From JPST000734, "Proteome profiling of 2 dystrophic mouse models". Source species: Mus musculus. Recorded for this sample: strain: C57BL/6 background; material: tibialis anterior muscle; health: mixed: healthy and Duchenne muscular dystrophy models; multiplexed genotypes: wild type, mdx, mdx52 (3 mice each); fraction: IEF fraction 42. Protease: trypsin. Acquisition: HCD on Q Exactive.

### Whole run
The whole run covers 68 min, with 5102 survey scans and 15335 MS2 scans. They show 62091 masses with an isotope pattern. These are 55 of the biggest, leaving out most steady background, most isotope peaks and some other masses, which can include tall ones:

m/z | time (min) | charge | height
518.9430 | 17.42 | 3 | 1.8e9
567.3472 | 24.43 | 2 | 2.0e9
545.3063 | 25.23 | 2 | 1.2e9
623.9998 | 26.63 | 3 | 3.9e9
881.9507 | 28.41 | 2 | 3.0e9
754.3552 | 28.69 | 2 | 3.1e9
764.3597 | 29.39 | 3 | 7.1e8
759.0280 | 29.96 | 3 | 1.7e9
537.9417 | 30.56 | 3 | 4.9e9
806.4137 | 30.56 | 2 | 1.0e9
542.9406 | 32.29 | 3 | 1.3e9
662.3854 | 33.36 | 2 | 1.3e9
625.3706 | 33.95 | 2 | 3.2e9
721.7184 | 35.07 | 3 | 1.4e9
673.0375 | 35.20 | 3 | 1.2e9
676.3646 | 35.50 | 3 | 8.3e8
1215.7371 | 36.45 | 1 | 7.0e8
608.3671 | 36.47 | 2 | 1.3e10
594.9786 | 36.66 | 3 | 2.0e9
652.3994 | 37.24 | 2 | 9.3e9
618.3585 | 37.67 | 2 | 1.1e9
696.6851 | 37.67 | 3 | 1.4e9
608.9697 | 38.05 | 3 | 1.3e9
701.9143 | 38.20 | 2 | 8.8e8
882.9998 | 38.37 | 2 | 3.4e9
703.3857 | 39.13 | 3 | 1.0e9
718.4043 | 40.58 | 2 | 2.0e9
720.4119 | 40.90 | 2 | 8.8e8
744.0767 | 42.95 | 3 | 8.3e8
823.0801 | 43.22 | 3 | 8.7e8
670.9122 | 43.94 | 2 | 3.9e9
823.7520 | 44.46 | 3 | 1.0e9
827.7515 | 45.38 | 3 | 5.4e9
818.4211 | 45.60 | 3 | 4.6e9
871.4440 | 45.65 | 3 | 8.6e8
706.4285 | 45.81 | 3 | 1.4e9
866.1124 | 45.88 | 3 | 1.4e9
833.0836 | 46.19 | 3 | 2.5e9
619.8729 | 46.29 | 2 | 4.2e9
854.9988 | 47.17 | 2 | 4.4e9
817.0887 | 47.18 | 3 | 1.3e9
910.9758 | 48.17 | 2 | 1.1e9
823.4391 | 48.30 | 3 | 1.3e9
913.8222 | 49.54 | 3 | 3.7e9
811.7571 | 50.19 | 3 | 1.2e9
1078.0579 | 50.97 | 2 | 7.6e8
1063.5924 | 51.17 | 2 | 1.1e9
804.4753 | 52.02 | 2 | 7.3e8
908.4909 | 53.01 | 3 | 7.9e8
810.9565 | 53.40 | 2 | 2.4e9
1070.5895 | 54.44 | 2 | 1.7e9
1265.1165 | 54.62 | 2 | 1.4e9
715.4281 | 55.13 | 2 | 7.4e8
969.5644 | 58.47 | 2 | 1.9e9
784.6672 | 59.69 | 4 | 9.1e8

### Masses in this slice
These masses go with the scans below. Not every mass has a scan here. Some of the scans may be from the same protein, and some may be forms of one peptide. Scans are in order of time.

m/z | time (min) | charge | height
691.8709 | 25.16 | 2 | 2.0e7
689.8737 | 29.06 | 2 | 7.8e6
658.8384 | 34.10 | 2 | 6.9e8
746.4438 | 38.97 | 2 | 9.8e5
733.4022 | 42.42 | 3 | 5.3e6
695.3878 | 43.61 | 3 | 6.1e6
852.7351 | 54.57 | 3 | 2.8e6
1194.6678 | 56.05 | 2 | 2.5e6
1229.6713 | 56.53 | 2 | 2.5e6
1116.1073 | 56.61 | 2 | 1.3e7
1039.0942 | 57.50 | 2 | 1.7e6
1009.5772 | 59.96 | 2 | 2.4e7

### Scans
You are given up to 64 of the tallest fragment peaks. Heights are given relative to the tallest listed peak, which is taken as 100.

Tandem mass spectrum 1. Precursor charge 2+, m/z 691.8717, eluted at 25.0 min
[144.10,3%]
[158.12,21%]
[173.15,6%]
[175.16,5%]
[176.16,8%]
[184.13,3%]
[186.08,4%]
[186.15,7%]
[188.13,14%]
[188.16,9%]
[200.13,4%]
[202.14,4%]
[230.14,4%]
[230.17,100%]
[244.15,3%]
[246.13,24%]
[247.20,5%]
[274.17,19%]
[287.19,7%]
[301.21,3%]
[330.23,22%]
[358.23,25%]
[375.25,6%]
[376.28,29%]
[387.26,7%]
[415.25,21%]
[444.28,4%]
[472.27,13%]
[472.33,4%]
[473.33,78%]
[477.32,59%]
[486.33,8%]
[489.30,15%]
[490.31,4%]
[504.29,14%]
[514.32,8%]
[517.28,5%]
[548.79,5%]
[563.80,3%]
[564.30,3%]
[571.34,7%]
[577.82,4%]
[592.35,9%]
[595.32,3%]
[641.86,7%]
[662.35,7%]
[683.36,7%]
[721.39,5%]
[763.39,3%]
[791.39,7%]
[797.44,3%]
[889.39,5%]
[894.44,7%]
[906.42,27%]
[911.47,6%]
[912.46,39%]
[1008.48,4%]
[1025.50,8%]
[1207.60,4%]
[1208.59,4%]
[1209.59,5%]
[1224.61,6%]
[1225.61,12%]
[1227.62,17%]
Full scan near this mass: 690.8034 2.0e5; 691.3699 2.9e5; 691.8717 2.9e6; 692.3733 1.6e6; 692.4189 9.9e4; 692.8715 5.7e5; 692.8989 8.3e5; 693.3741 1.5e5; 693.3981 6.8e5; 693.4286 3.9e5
Proposed peptide: (+229.16)-QNW(+3.99)EDTK(+229.16) (90%)
From: Nebulin (Neb, A0A571BF58)
Marked peaks: 230.17 tag ion | 477.32 y(2) | 376.28 y(1) | 906.42 b(5) | 358.23 b(1) | 330.23 a(1) | 472.27 b(2) | 592.35 y(3) | 1025.50 y(6) | 662.35 b(3) | 683.36 prec-17(2+) | 894.44 y(5)-17 | 791.39 b(4) | 911.47 y(5) | 721.39 y(4) | 889.39 b(5)-17 | 444.28 a(2) | 1008.48 y(6)-17 | 763.39 a(4)

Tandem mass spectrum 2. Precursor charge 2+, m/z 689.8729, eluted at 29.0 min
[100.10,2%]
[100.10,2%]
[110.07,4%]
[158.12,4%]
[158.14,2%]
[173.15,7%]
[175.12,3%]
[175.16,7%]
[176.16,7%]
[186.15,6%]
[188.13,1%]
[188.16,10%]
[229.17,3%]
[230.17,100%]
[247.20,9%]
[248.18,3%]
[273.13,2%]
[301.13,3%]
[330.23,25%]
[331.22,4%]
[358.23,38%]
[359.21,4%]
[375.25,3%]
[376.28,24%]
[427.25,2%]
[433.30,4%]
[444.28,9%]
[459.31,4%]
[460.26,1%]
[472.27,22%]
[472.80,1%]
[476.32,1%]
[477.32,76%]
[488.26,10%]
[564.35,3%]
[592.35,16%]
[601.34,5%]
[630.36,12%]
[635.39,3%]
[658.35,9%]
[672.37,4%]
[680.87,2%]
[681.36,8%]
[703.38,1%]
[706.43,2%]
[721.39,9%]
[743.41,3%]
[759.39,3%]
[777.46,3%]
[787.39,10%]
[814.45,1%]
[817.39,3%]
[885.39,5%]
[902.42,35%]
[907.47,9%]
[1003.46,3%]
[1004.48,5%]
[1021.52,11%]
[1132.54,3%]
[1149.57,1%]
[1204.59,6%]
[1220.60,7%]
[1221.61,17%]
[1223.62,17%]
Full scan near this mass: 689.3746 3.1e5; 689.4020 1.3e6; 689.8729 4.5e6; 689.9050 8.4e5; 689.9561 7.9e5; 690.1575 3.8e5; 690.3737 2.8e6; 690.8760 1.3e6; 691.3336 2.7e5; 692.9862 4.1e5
Against scan 1, the neutral mass is about 4.00 Da lighter. The peaks in common include that scan's b(1), b(2), y(1), y(2), y(3) and y(4). Shifted by that mass: scan 1's b(3) to 658.35, b(4) to 787.39, b(5) to 902.42, y(5) to 907.47, y(6) to 1021.52.
Proposed peptide: (+229.16)-QNWEDTK(+229.16) (99%)
From: Nebulin (Neb, A0A571BF58)
Marked peaks: 230.17 tag ion | 477.32 y(2) | 358.23 b(1) | 902.42 b(5) | 330.23 a(1) | 376.28 y(1) | 472.27 b(2) | 592.35 y(3) | 630.36 a(3) | 1021.52 y(6) | 787.39 b(4) | 721.39 y(4) | 658.35 b(3) | 907.47 y(5) | 444.28 a(2) | 681.36 prec-17(2+) | 1004.48 y(6)-17 | 885.39 b(5)-17 | 459.31 y(2)-18 | 759.39 a(4) | 301.13 int NW | 1003.46 b(6) | 680.87 prec-18(2+) | 273.13 int NW-28 | 703.38 y(4)-18
Likely interfering peptide: (+229.16)-EEIAAASTK(+229.16)/2 at m/z 689.40, with 488.26 b(2) | 564.35 y(3) | 601.34 b(3) | 635.39 y(4) | 672.37 b(4) | 706.43 y(5) | 743.41 b(5) | 777.46 y(6) | 814.45 b(6)

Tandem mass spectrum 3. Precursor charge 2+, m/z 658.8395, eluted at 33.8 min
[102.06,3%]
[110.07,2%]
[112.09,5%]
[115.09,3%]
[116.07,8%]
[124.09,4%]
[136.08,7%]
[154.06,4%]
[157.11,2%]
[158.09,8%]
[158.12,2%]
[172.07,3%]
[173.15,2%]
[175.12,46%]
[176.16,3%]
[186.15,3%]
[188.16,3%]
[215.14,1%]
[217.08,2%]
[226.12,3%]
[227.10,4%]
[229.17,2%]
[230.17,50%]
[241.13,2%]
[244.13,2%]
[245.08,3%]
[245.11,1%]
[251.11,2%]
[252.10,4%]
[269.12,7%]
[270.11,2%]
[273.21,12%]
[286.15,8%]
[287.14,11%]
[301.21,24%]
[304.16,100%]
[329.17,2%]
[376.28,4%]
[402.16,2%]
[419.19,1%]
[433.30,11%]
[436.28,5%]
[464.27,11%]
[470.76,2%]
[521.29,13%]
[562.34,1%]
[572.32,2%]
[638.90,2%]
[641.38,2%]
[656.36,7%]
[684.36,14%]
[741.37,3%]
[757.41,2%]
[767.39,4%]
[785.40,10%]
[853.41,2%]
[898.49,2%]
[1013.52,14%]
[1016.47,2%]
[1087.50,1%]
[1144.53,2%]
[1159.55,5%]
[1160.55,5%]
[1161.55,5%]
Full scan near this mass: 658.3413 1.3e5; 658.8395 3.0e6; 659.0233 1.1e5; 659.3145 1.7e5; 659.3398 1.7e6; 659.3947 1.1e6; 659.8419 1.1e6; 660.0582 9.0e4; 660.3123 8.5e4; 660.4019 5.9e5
Proposed peptide: (+229.16)-AYGYTLDER (99%)
From: Nebulin (Neb, A0A571BF58)
Marked peaks: 304.16 y(2) | 230.17 tag ion | 175.12 y(1) | 301.21 b(1) | 1013.52 b(7) | 684.36 b(4) | 521.29 b(3) | 273.21 a(1) | 464.27 b(2) | 287.14 y(2)-17 | 785.40 b(5) | 158.09 y(1)-17 | 286.15 y(2)-18 | 136.08 imm(Y) | 656.36 a(4) | 436.28 a(2) | 112.09 imm(R-17) | 767.39 b(5)-18 | 245.08 int DE | 102.06 imm(E) | 1016.47 y(8) | 757.41 a(5) | 157.11 y(1)-18 | 217.08 int DE-28 | 853.41 y(7) | 898.49 b(6) | 402.16 y(3)-17 | 215.14 int TL | 419.19 y(3)

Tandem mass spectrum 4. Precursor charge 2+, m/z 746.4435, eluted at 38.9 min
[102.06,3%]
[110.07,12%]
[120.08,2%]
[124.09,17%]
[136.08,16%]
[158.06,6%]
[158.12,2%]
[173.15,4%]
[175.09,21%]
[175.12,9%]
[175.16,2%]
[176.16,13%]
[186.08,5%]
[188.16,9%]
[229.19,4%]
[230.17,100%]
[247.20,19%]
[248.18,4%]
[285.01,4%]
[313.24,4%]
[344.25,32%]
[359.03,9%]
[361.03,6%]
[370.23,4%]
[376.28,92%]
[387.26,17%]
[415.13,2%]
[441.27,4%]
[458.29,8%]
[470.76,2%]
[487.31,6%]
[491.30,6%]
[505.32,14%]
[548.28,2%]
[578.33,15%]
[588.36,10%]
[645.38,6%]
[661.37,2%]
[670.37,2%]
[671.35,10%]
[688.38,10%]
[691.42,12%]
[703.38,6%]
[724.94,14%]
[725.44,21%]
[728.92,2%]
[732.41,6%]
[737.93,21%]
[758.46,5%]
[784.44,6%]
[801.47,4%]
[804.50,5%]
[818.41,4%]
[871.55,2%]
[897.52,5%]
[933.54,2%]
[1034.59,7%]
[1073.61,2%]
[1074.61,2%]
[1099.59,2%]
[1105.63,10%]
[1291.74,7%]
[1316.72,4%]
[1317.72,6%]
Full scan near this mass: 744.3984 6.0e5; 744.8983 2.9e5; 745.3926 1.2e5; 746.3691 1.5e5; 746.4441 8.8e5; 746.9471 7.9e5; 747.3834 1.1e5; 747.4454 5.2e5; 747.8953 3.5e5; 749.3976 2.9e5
Proposed peptide: (+229.16)-R(+0.98)ATEILSDK(+229.16) (90%)
From: Nebulin (Neb, A0A571BF58)
Marked peaks: 230.17 tag ion | 376.28 y(1) | 737.93 prec-17(2+) | 387.26 b(1) | 578.33 y(3) | 691.42 y(4) | 688.38 b(4) | 671.35 b(4)-17 | 1105.63 y(8) | 458.29 b(2) | 1034.59 y(7) | 784.44 b(5)-17 | 491.30 y(2) | 804.50 y(5) | 897.52 b(6)-17 | 801.47 b(5) | 441.27 b(2)-17 | 102.06 imm(E) | 933.54 y(6) | 1099.59 b(8)-17 | 670.37 b(4)-18

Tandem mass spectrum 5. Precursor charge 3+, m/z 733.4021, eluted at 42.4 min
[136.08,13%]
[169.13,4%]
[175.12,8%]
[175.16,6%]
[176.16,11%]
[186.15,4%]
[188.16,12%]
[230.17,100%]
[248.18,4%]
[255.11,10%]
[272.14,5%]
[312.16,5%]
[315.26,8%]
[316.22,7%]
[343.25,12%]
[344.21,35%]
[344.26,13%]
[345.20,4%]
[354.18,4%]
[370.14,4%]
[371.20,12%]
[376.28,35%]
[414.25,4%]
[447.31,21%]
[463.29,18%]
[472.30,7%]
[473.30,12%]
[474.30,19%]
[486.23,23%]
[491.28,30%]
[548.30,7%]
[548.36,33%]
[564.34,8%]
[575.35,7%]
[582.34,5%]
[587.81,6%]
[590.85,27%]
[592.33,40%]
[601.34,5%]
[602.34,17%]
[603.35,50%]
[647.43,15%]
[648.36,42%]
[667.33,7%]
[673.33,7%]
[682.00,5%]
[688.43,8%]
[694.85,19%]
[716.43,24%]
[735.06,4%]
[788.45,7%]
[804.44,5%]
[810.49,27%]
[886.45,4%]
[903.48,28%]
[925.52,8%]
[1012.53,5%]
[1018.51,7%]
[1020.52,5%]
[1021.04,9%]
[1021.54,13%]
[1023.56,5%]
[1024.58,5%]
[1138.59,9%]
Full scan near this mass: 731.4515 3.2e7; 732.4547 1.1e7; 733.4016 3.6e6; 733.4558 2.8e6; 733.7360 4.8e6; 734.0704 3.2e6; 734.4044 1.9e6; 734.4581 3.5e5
Proposed peptide: (+229.16)-NFTPVDDRVDYVTAK(+229.16) (99%)
From: Nebulin (Neb, A0A571BF58)
Marked peaks: 230.17 tag ion | 648.36 y(9)(2+) | 592.33 b(3) | 376.28 y(1) | 344.21 b(1) | 548.36 y(3) | 491.28 b(2) | 903.48 b(6) | 590.85 y(8)(2+) | 810.49 y(5) | 486.23 int VDDR | 447.31 y(2) | 694.85 b(10)(2+) | 463.29 a(2) | 647.43 y(4) | 136.08 imm(Y) | 371.20 int DRV | 925.52 y(6) | 564.34 a(3) | 316.22 a(1) | 788.45 b(5) | 1018.51 b(7) | 587.81 b(8)(2+) | 272.14 int DR | 1024.58 y(7) | 582.34 y(8)-17(2+) | 312.16 int PVD | 886.45 b(6)-17

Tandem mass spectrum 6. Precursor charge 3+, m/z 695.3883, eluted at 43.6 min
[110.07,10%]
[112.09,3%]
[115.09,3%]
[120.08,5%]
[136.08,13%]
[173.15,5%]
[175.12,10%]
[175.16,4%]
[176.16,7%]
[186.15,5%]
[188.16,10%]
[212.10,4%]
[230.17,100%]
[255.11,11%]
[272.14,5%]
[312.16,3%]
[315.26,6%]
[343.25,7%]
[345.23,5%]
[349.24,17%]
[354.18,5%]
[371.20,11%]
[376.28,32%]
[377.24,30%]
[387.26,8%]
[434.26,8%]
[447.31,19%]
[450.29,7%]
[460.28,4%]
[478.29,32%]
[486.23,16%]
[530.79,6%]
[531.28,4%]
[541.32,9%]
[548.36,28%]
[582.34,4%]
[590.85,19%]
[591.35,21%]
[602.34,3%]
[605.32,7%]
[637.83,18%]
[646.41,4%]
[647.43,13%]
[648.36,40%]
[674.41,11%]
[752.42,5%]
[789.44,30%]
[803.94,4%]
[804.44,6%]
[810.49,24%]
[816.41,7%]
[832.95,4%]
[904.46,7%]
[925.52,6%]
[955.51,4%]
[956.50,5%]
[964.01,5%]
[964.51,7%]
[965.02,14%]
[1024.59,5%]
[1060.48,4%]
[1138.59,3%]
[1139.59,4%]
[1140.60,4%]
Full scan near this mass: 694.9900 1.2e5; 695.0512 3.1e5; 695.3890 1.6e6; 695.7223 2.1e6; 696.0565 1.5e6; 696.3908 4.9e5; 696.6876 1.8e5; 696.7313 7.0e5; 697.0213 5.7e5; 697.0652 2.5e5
Compared with scan 5, the neutral mass is about 114.04 Da lighter. Shared peaks include scan 5's y(2), y(3), y(4), y(5), y(6), y(7), y(8)(2+) and y(9)(2+). Shifted by that mass: scan 5's b(2) to 377.24 (b(1) here), b(3) to 478.29 (b(2) here), b(5) to 674.41 (b(4) here), b(6) to 789.44 (b(5) here), b(7) to 904.46 (b(6) here).
Proposed peptide: (+229.16)-FTPVDDRVDYVTAK(+229.16) (99%)
From: Nebulin (Neb, A0A571BF58)
Marked peaks: 230.17 tag ion | 648.36 y(9)(2+) | 376.28 y(1) | 478.29 b(2) | 377.24 b(1) | 789.44 b(5) | 548.36 y(3) | 810.49 y(5) | 591.35 y(8)(2+)+i | 447.31 y(2) | 590.85 y(8)(2+) | 637.83 b(9)(2+) | 349.24 a(1) | 486.23 int VDDR | 136.08 imm(Y) | 647.43 y(4) | 371.20 int DRV | 674.41 b(4) | 450.29 a(2) | 904.46 b(6) | 530.79 b(7)(2+) | 804.44 y(12)(2+)+i | 925.52 y(6) | 1024.59 y(7) | 120.08 imm(F) | 272.14 int DR | 803.94 y(12)(2+) | 646.41 a(4) | 582.34 y(8)-17(2+) | 460.28 b(2)-18 | 312.16 int PVD | 112.09 imm(R-17)

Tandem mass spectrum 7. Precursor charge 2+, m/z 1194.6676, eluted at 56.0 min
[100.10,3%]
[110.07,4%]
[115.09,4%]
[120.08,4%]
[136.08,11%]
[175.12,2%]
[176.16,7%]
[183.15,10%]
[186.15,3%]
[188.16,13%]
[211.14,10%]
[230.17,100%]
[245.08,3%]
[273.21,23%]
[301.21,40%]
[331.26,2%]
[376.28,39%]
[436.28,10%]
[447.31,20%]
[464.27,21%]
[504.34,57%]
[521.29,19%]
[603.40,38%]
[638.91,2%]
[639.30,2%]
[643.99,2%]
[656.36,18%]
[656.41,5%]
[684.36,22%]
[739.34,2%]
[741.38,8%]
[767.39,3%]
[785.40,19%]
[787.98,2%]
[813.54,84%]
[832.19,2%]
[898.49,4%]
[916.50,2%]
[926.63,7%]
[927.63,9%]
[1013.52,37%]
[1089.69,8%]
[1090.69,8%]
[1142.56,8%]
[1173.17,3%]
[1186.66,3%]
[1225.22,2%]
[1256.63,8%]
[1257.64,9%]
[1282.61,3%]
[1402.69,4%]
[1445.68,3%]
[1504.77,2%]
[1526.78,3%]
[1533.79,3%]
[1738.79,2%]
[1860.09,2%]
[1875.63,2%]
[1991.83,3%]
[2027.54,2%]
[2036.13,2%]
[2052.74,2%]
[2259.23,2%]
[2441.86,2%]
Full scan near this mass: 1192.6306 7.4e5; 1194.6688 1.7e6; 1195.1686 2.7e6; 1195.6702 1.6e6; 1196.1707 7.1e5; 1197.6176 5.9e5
Proposed peptide: (+229.16)-AYGYTLDERYIPIVGAK(+229.16) via the M+1 peak (90%)
From: Nebulin (Neb, A0A571BF58)
Marked peaks: 230.17 tag ion | 813.54 y(6) | 504.34 y(3) | 301.21 b(1) | 376.28 y(1) | 603.40 y(4) | 1013.52 b(7) | 273.21 a(1) | 684.36 b(4) | 464.27 b(2) | 447.31 y(2) | 521.29 b(3) | 785.40 b(5) | 656.36 a(4) | 136.08 imm(Y) | 211.14 int IP | 436.28 a(2) | 183.15 int IP-28 | 927.63 y(7)+i | 1090.69 y(8)+i | 1089.69 y(8) | 1142.56 b(8) | 926.63 y(7) | 898.49 b(6) | 767.39 b(5)-18 | 245.08 int DE

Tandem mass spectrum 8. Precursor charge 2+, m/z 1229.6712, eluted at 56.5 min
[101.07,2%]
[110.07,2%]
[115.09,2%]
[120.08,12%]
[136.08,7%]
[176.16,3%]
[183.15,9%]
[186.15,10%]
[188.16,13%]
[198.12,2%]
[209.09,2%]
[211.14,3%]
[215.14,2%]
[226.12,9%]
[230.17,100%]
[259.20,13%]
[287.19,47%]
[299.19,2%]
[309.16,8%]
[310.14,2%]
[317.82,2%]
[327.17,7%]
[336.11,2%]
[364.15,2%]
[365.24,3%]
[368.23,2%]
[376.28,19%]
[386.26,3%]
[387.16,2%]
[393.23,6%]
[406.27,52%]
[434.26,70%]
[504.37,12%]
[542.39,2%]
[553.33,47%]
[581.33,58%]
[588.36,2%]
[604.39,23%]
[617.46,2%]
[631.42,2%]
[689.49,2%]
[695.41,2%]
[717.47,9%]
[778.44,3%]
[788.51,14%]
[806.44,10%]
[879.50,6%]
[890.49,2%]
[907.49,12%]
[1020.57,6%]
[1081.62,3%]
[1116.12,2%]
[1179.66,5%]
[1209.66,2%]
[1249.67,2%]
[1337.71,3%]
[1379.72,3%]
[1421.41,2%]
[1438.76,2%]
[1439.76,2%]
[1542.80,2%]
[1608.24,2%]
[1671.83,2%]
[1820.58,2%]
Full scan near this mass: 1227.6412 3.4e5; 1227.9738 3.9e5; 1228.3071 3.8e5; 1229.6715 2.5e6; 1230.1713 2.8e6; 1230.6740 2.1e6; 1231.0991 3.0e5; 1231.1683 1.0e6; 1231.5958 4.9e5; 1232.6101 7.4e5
Proposed peptide: (+229.16)-GFFPQTITQEYEAIK(+100.02)K(+229.16) (85%)
From: Nebulin (Neb, A0A571BF58)
Marked peaks: 230.17 tag ion | 434.26 b(2) | 581.33 b(3) | 406.27 a(2) | 553.33 a(3) | 287.19 b(1) | 604.39 y(2) | 376.28 y(1) | 788.51 y(4) | 259.20 a(1) | 120.08 imm(F) | 907.49 b(6) | 806.44 b(5) | 717.47 y(3) | 226.12 int PQ | 309.16 int PQT-18 | 136.08 imm(Y) | 327.17 int PQT | 1020.57 b(7) | 879.50 a(6) | 1337.71 y(8) | 778.44 a(5) | 1439.76 y(9)+i | 1209.66 y(7) | 101.07 imm(Q) | 198.12 int PQ-28 | 1438.76 y(9) | 215.14 int TI | 364.15 int YEA

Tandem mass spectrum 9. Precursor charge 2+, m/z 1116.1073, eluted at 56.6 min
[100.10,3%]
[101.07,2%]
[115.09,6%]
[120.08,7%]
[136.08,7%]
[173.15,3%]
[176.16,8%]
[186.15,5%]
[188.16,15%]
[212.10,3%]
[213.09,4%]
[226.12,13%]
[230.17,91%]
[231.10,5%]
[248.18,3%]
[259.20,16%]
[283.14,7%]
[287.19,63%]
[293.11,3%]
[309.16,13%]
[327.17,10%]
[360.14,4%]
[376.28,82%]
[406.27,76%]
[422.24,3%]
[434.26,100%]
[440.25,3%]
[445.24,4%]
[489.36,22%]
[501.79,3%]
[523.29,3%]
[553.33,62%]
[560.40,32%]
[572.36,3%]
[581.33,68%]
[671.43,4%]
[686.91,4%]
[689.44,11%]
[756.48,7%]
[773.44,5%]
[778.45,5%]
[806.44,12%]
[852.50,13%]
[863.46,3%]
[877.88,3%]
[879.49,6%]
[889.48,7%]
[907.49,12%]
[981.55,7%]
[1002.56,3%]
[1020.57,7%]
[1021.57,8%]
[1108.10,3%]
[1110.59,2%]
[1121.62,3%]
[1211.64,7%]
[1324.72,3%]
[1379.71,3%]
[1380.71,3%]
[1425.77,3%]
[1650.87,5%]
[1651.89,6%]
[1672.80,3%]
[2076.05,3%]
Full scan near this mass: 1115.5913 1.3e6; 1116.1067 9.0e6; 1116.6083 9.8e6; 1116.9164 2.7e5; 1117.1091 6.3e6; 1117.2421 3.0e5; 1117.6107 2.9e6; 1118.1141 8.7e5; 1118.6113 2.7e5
Against scan 8, the neutral mass is about 227.13 Da lighter. The peaks in common include scan 8's b(1), b(2), b(3), b(5), b(6), b(7) and y(1). Moved by the same mass: that scan's y(8) to 1110.59 (y(7) here), y(9) to 1211.64 (y(8) here).
Proposed peptide: (+229.16)-GFFPQTITQ(+0.98)EYEAIK(+229.16) (99%)
From: Nebulin (Neb, A0A571BF58)
Marked peaks: 434.26 b(2) | 230.17 tag ion | 376.28 y(1) | 406.27 a(2) | 581.33 b(3) | 287.19 b(1) | 553.33 a(3) | 560.40 y(3) | 489.36 y(2) | 259.20 a(1) | 309.16 int PQT-18 | 852.50 y(5) | 226.12 int PQ | 907.49 b(6) | 806.44 b(5) | 689.44 y(4) | 327.17 int PQT | 1021.57 b(7)+i | 120.08 imm(F) | 1211.64 y(8) | 981.55 y(6) | 1020.57 b(7) | 889.48 b(6)-18 | 136.08 imm(Y) | 1651.89 y(12)+i | 879.49 a(6) | 778.45 a(5) | 231.10 int TQ(+0.98) | 1650.87 y(12) | 360.14 int TQ(+0.98)E | 671.43 y(4)-18 | 213.09 int TQ(+0.98)-18 | 293.11 int EY | 1121.62 b(8) | 1380.71 b(10)+i | 1425.77 y(10) | 1379.71 b(10) | 440.25 int PQTI | 1002.56 b(7)-18 | 1324.72 y(9) | 1110.59 y(7) | 101.07 imm(Q)

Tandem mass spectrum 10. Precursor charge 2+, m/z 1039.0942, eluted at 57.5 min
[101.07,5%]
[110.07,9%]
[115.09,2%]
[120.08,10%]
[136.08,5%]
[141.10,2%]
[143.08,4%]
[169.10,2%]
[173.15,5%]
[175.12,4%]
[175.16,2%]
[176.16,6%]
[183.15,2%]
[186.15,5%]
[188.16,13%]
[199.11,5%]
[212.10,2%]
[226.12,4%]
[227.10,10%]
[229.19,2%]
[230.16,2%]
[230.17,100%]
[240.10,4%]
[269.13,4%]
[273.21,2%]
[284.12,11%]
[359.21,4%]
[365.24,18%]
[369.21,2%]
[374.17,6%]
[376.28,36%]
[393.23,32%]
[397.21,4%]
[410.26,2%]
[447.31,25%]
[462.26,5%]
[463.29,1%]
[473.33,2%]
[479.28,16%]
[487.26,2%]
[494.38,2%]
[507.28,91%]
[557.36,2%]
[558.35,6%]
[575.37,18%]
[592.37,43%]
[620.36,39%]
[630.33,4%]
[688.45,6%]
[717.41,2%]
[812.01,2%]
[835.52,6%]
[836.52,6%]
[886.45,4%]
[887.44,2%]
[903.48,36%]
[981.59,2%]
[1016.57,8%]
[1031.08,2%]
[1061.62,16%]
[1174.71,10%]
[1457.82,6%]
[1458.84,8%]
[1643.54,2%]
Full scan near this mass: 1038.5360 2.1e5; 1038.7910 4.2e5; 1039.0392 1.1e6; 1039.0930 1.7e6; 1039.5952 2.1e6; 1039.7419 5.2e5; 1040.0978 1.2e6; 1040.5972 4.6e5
Proposed peptide: (+229.16)-YNLPADLPQ(+0.98)FIQAK(+229.16) (98%)
From: Nebulin (Neb, A0A571BF58)
Marked peaks: 230.17 tag ion | 507.28 b(2) | 592.37 a(3) | 620.36 b(3) | 903.48 b(6) | 376.28 y(1) | 393.23 b(1) | 447.31 y(2) | 365.24 a(1) | 575.37 y(3) | 479.28 a(2) | 1061.62 y(7) | 284.12 int PAD | 227.10 int PQ(+0.98) | 120.08 imm(F) | 1174.71 y(8) | 1016.57 b(7) | 688.45 y(4) | 558.35 y(3)-17 | 374.17 int PQ(+0.98)F | 1457.82 y(11) | 836.52 y(5)+i | 835.52 y(5) | 199.11 int PQ(+0.98)-28 | 136.08 imm(Y) | 101.07 imm(Q) | 397.21 int LPAD | 886.45 b(6)-17 | 169.10 int PA | 557.36 y(3)-18 | 717.41 b(4) | 141.10 int PA-28 | 487.26 int LPQ(+0.98)F

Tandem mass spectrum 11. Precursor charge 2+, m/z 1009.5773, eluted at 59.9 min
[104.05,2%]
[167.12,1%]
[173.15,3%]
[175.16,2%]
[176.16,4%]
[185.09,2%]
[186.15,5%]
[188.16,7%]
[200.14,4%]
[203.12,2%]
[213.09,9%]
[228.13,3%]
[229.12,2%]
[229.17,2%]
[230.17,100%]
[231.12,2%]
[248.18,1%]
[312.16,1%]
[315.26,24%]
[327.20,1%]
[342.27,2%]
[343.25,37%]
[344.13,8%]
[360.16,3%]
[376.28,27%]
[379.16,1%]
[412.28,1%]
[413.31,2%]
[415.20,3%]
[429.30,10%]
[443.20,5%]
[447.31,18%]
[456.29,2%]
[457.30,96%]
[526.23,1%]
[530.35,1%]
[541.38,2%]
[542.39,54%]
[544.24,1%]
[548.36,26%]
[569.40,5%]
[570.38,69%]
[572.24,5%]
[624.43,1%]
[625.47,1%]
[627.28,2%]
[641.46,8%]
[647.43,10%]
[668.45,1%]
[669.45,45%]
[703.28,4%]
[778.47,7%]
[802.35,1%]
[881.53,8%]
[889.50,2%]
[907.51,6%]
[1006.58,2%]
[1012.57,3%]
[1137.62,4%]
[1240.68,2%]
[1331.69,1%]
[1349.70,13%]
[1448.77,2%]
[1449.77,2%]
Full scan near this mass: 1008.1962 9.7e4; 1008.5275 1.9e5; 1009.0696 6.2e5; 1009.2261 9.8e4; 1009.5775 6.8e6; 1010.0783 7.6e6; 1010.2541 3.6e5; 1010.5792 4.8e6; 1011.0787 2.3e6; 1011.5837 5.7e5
Proposed peptide: (+229.16)-INIVPDMVEMVTAK(+229.16) (99%)
From: Nebulin (Neb, A0A571BF58)
Marked peaks: 230.17 tag ion | 457.30 b(2) | 570.38 b(3) | 542.39 a(3) | 669.45 b(4) | 343.25 b(1) | 376.28 y(1) | 548.36 y(3) | 315.26 a(1) | 447.31 y(2) | 1349.70 y(10) | 429.30 a(2) | 647.43 y(4) | 213.09 int PD | 881.53 b(6) | 344.13 int PDM | 641.46 a(4) | 778.47 y(5) | 907.51 y(6) | 572.24 int PDMVE | 443.20 int VPDM | 1137.62 y(8) | 703.28 int PDMVEM | 200.14 int NI-28 | 1012.57 b(7) | 228.13 int NI | 360.16 int MVE | 1240.68 b(9) | 1449.77 y(11)+i | 1006.58 y(7) | 203.12 int MV-28 | 231.12 int MV | 889.50 y(6)-18 | 185.09 int PD-28 | 104.05 imm(M) | 1448.77 y(11) | 229.12 int VE | 530.35 y(3)-18 | 327.20 int NIV | 312.16 int VPD | 1331.69 y(10)-18

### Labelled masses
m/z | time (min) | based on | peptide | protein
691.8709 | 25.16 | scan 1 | (+229.16)-QNW(+3.99)EDTK(+229.16) | Neb
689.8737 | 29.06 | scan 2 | (+229.16)-QNWEDTK(+229.16) | Neb
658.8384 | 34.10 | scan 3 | (+229.16)-AYGYTLDER | Neb
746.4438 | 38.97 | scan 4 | (+229.16)-R(+0.98)ATEILSDK(+229.16) | Neb
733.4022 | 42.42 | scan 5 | (+229.16)-NFTPVDDRVDYVTAK(+229.16) | Neb
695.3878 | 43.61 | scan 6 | (+229.16)-FTPVDDRVDYVTAK(+229.16) | Neb
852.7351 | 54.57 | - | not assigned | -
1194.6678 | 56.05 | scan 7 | (+229.16)-AYGYTLDERYIPIVGAK(+229.16) via the M+1 peak | Neb
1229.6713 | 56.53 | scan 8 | (+229.16)-GFFPQTITQEYEAIK(+100.02)K(+229.16) | Neb
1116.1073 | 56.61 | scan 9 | (+229.16)-GFFPQTITQ(+0.98)EYEAIK(+229.16) | Neb
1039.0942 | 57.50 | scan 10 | (+229.16)-YNLPADLPQ(+0.98)FIQAK(+229.16) | Neb
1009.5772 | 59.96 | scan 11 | (+229.16)-INIVPDMVEMVTAK(+229.16) | Neb

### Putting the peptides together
- Scans 1, 2, 3, 4, 5, 6, 7, 8, 9, 10 and 11: 10 peptides of Nebulin (Neb, A0A571BF58). These scans cover residues 169-175, 464-479, 1023-1036, 2918-2926, 4879-4893, 5192-5208 and 5513-5526 of its 7523 residues.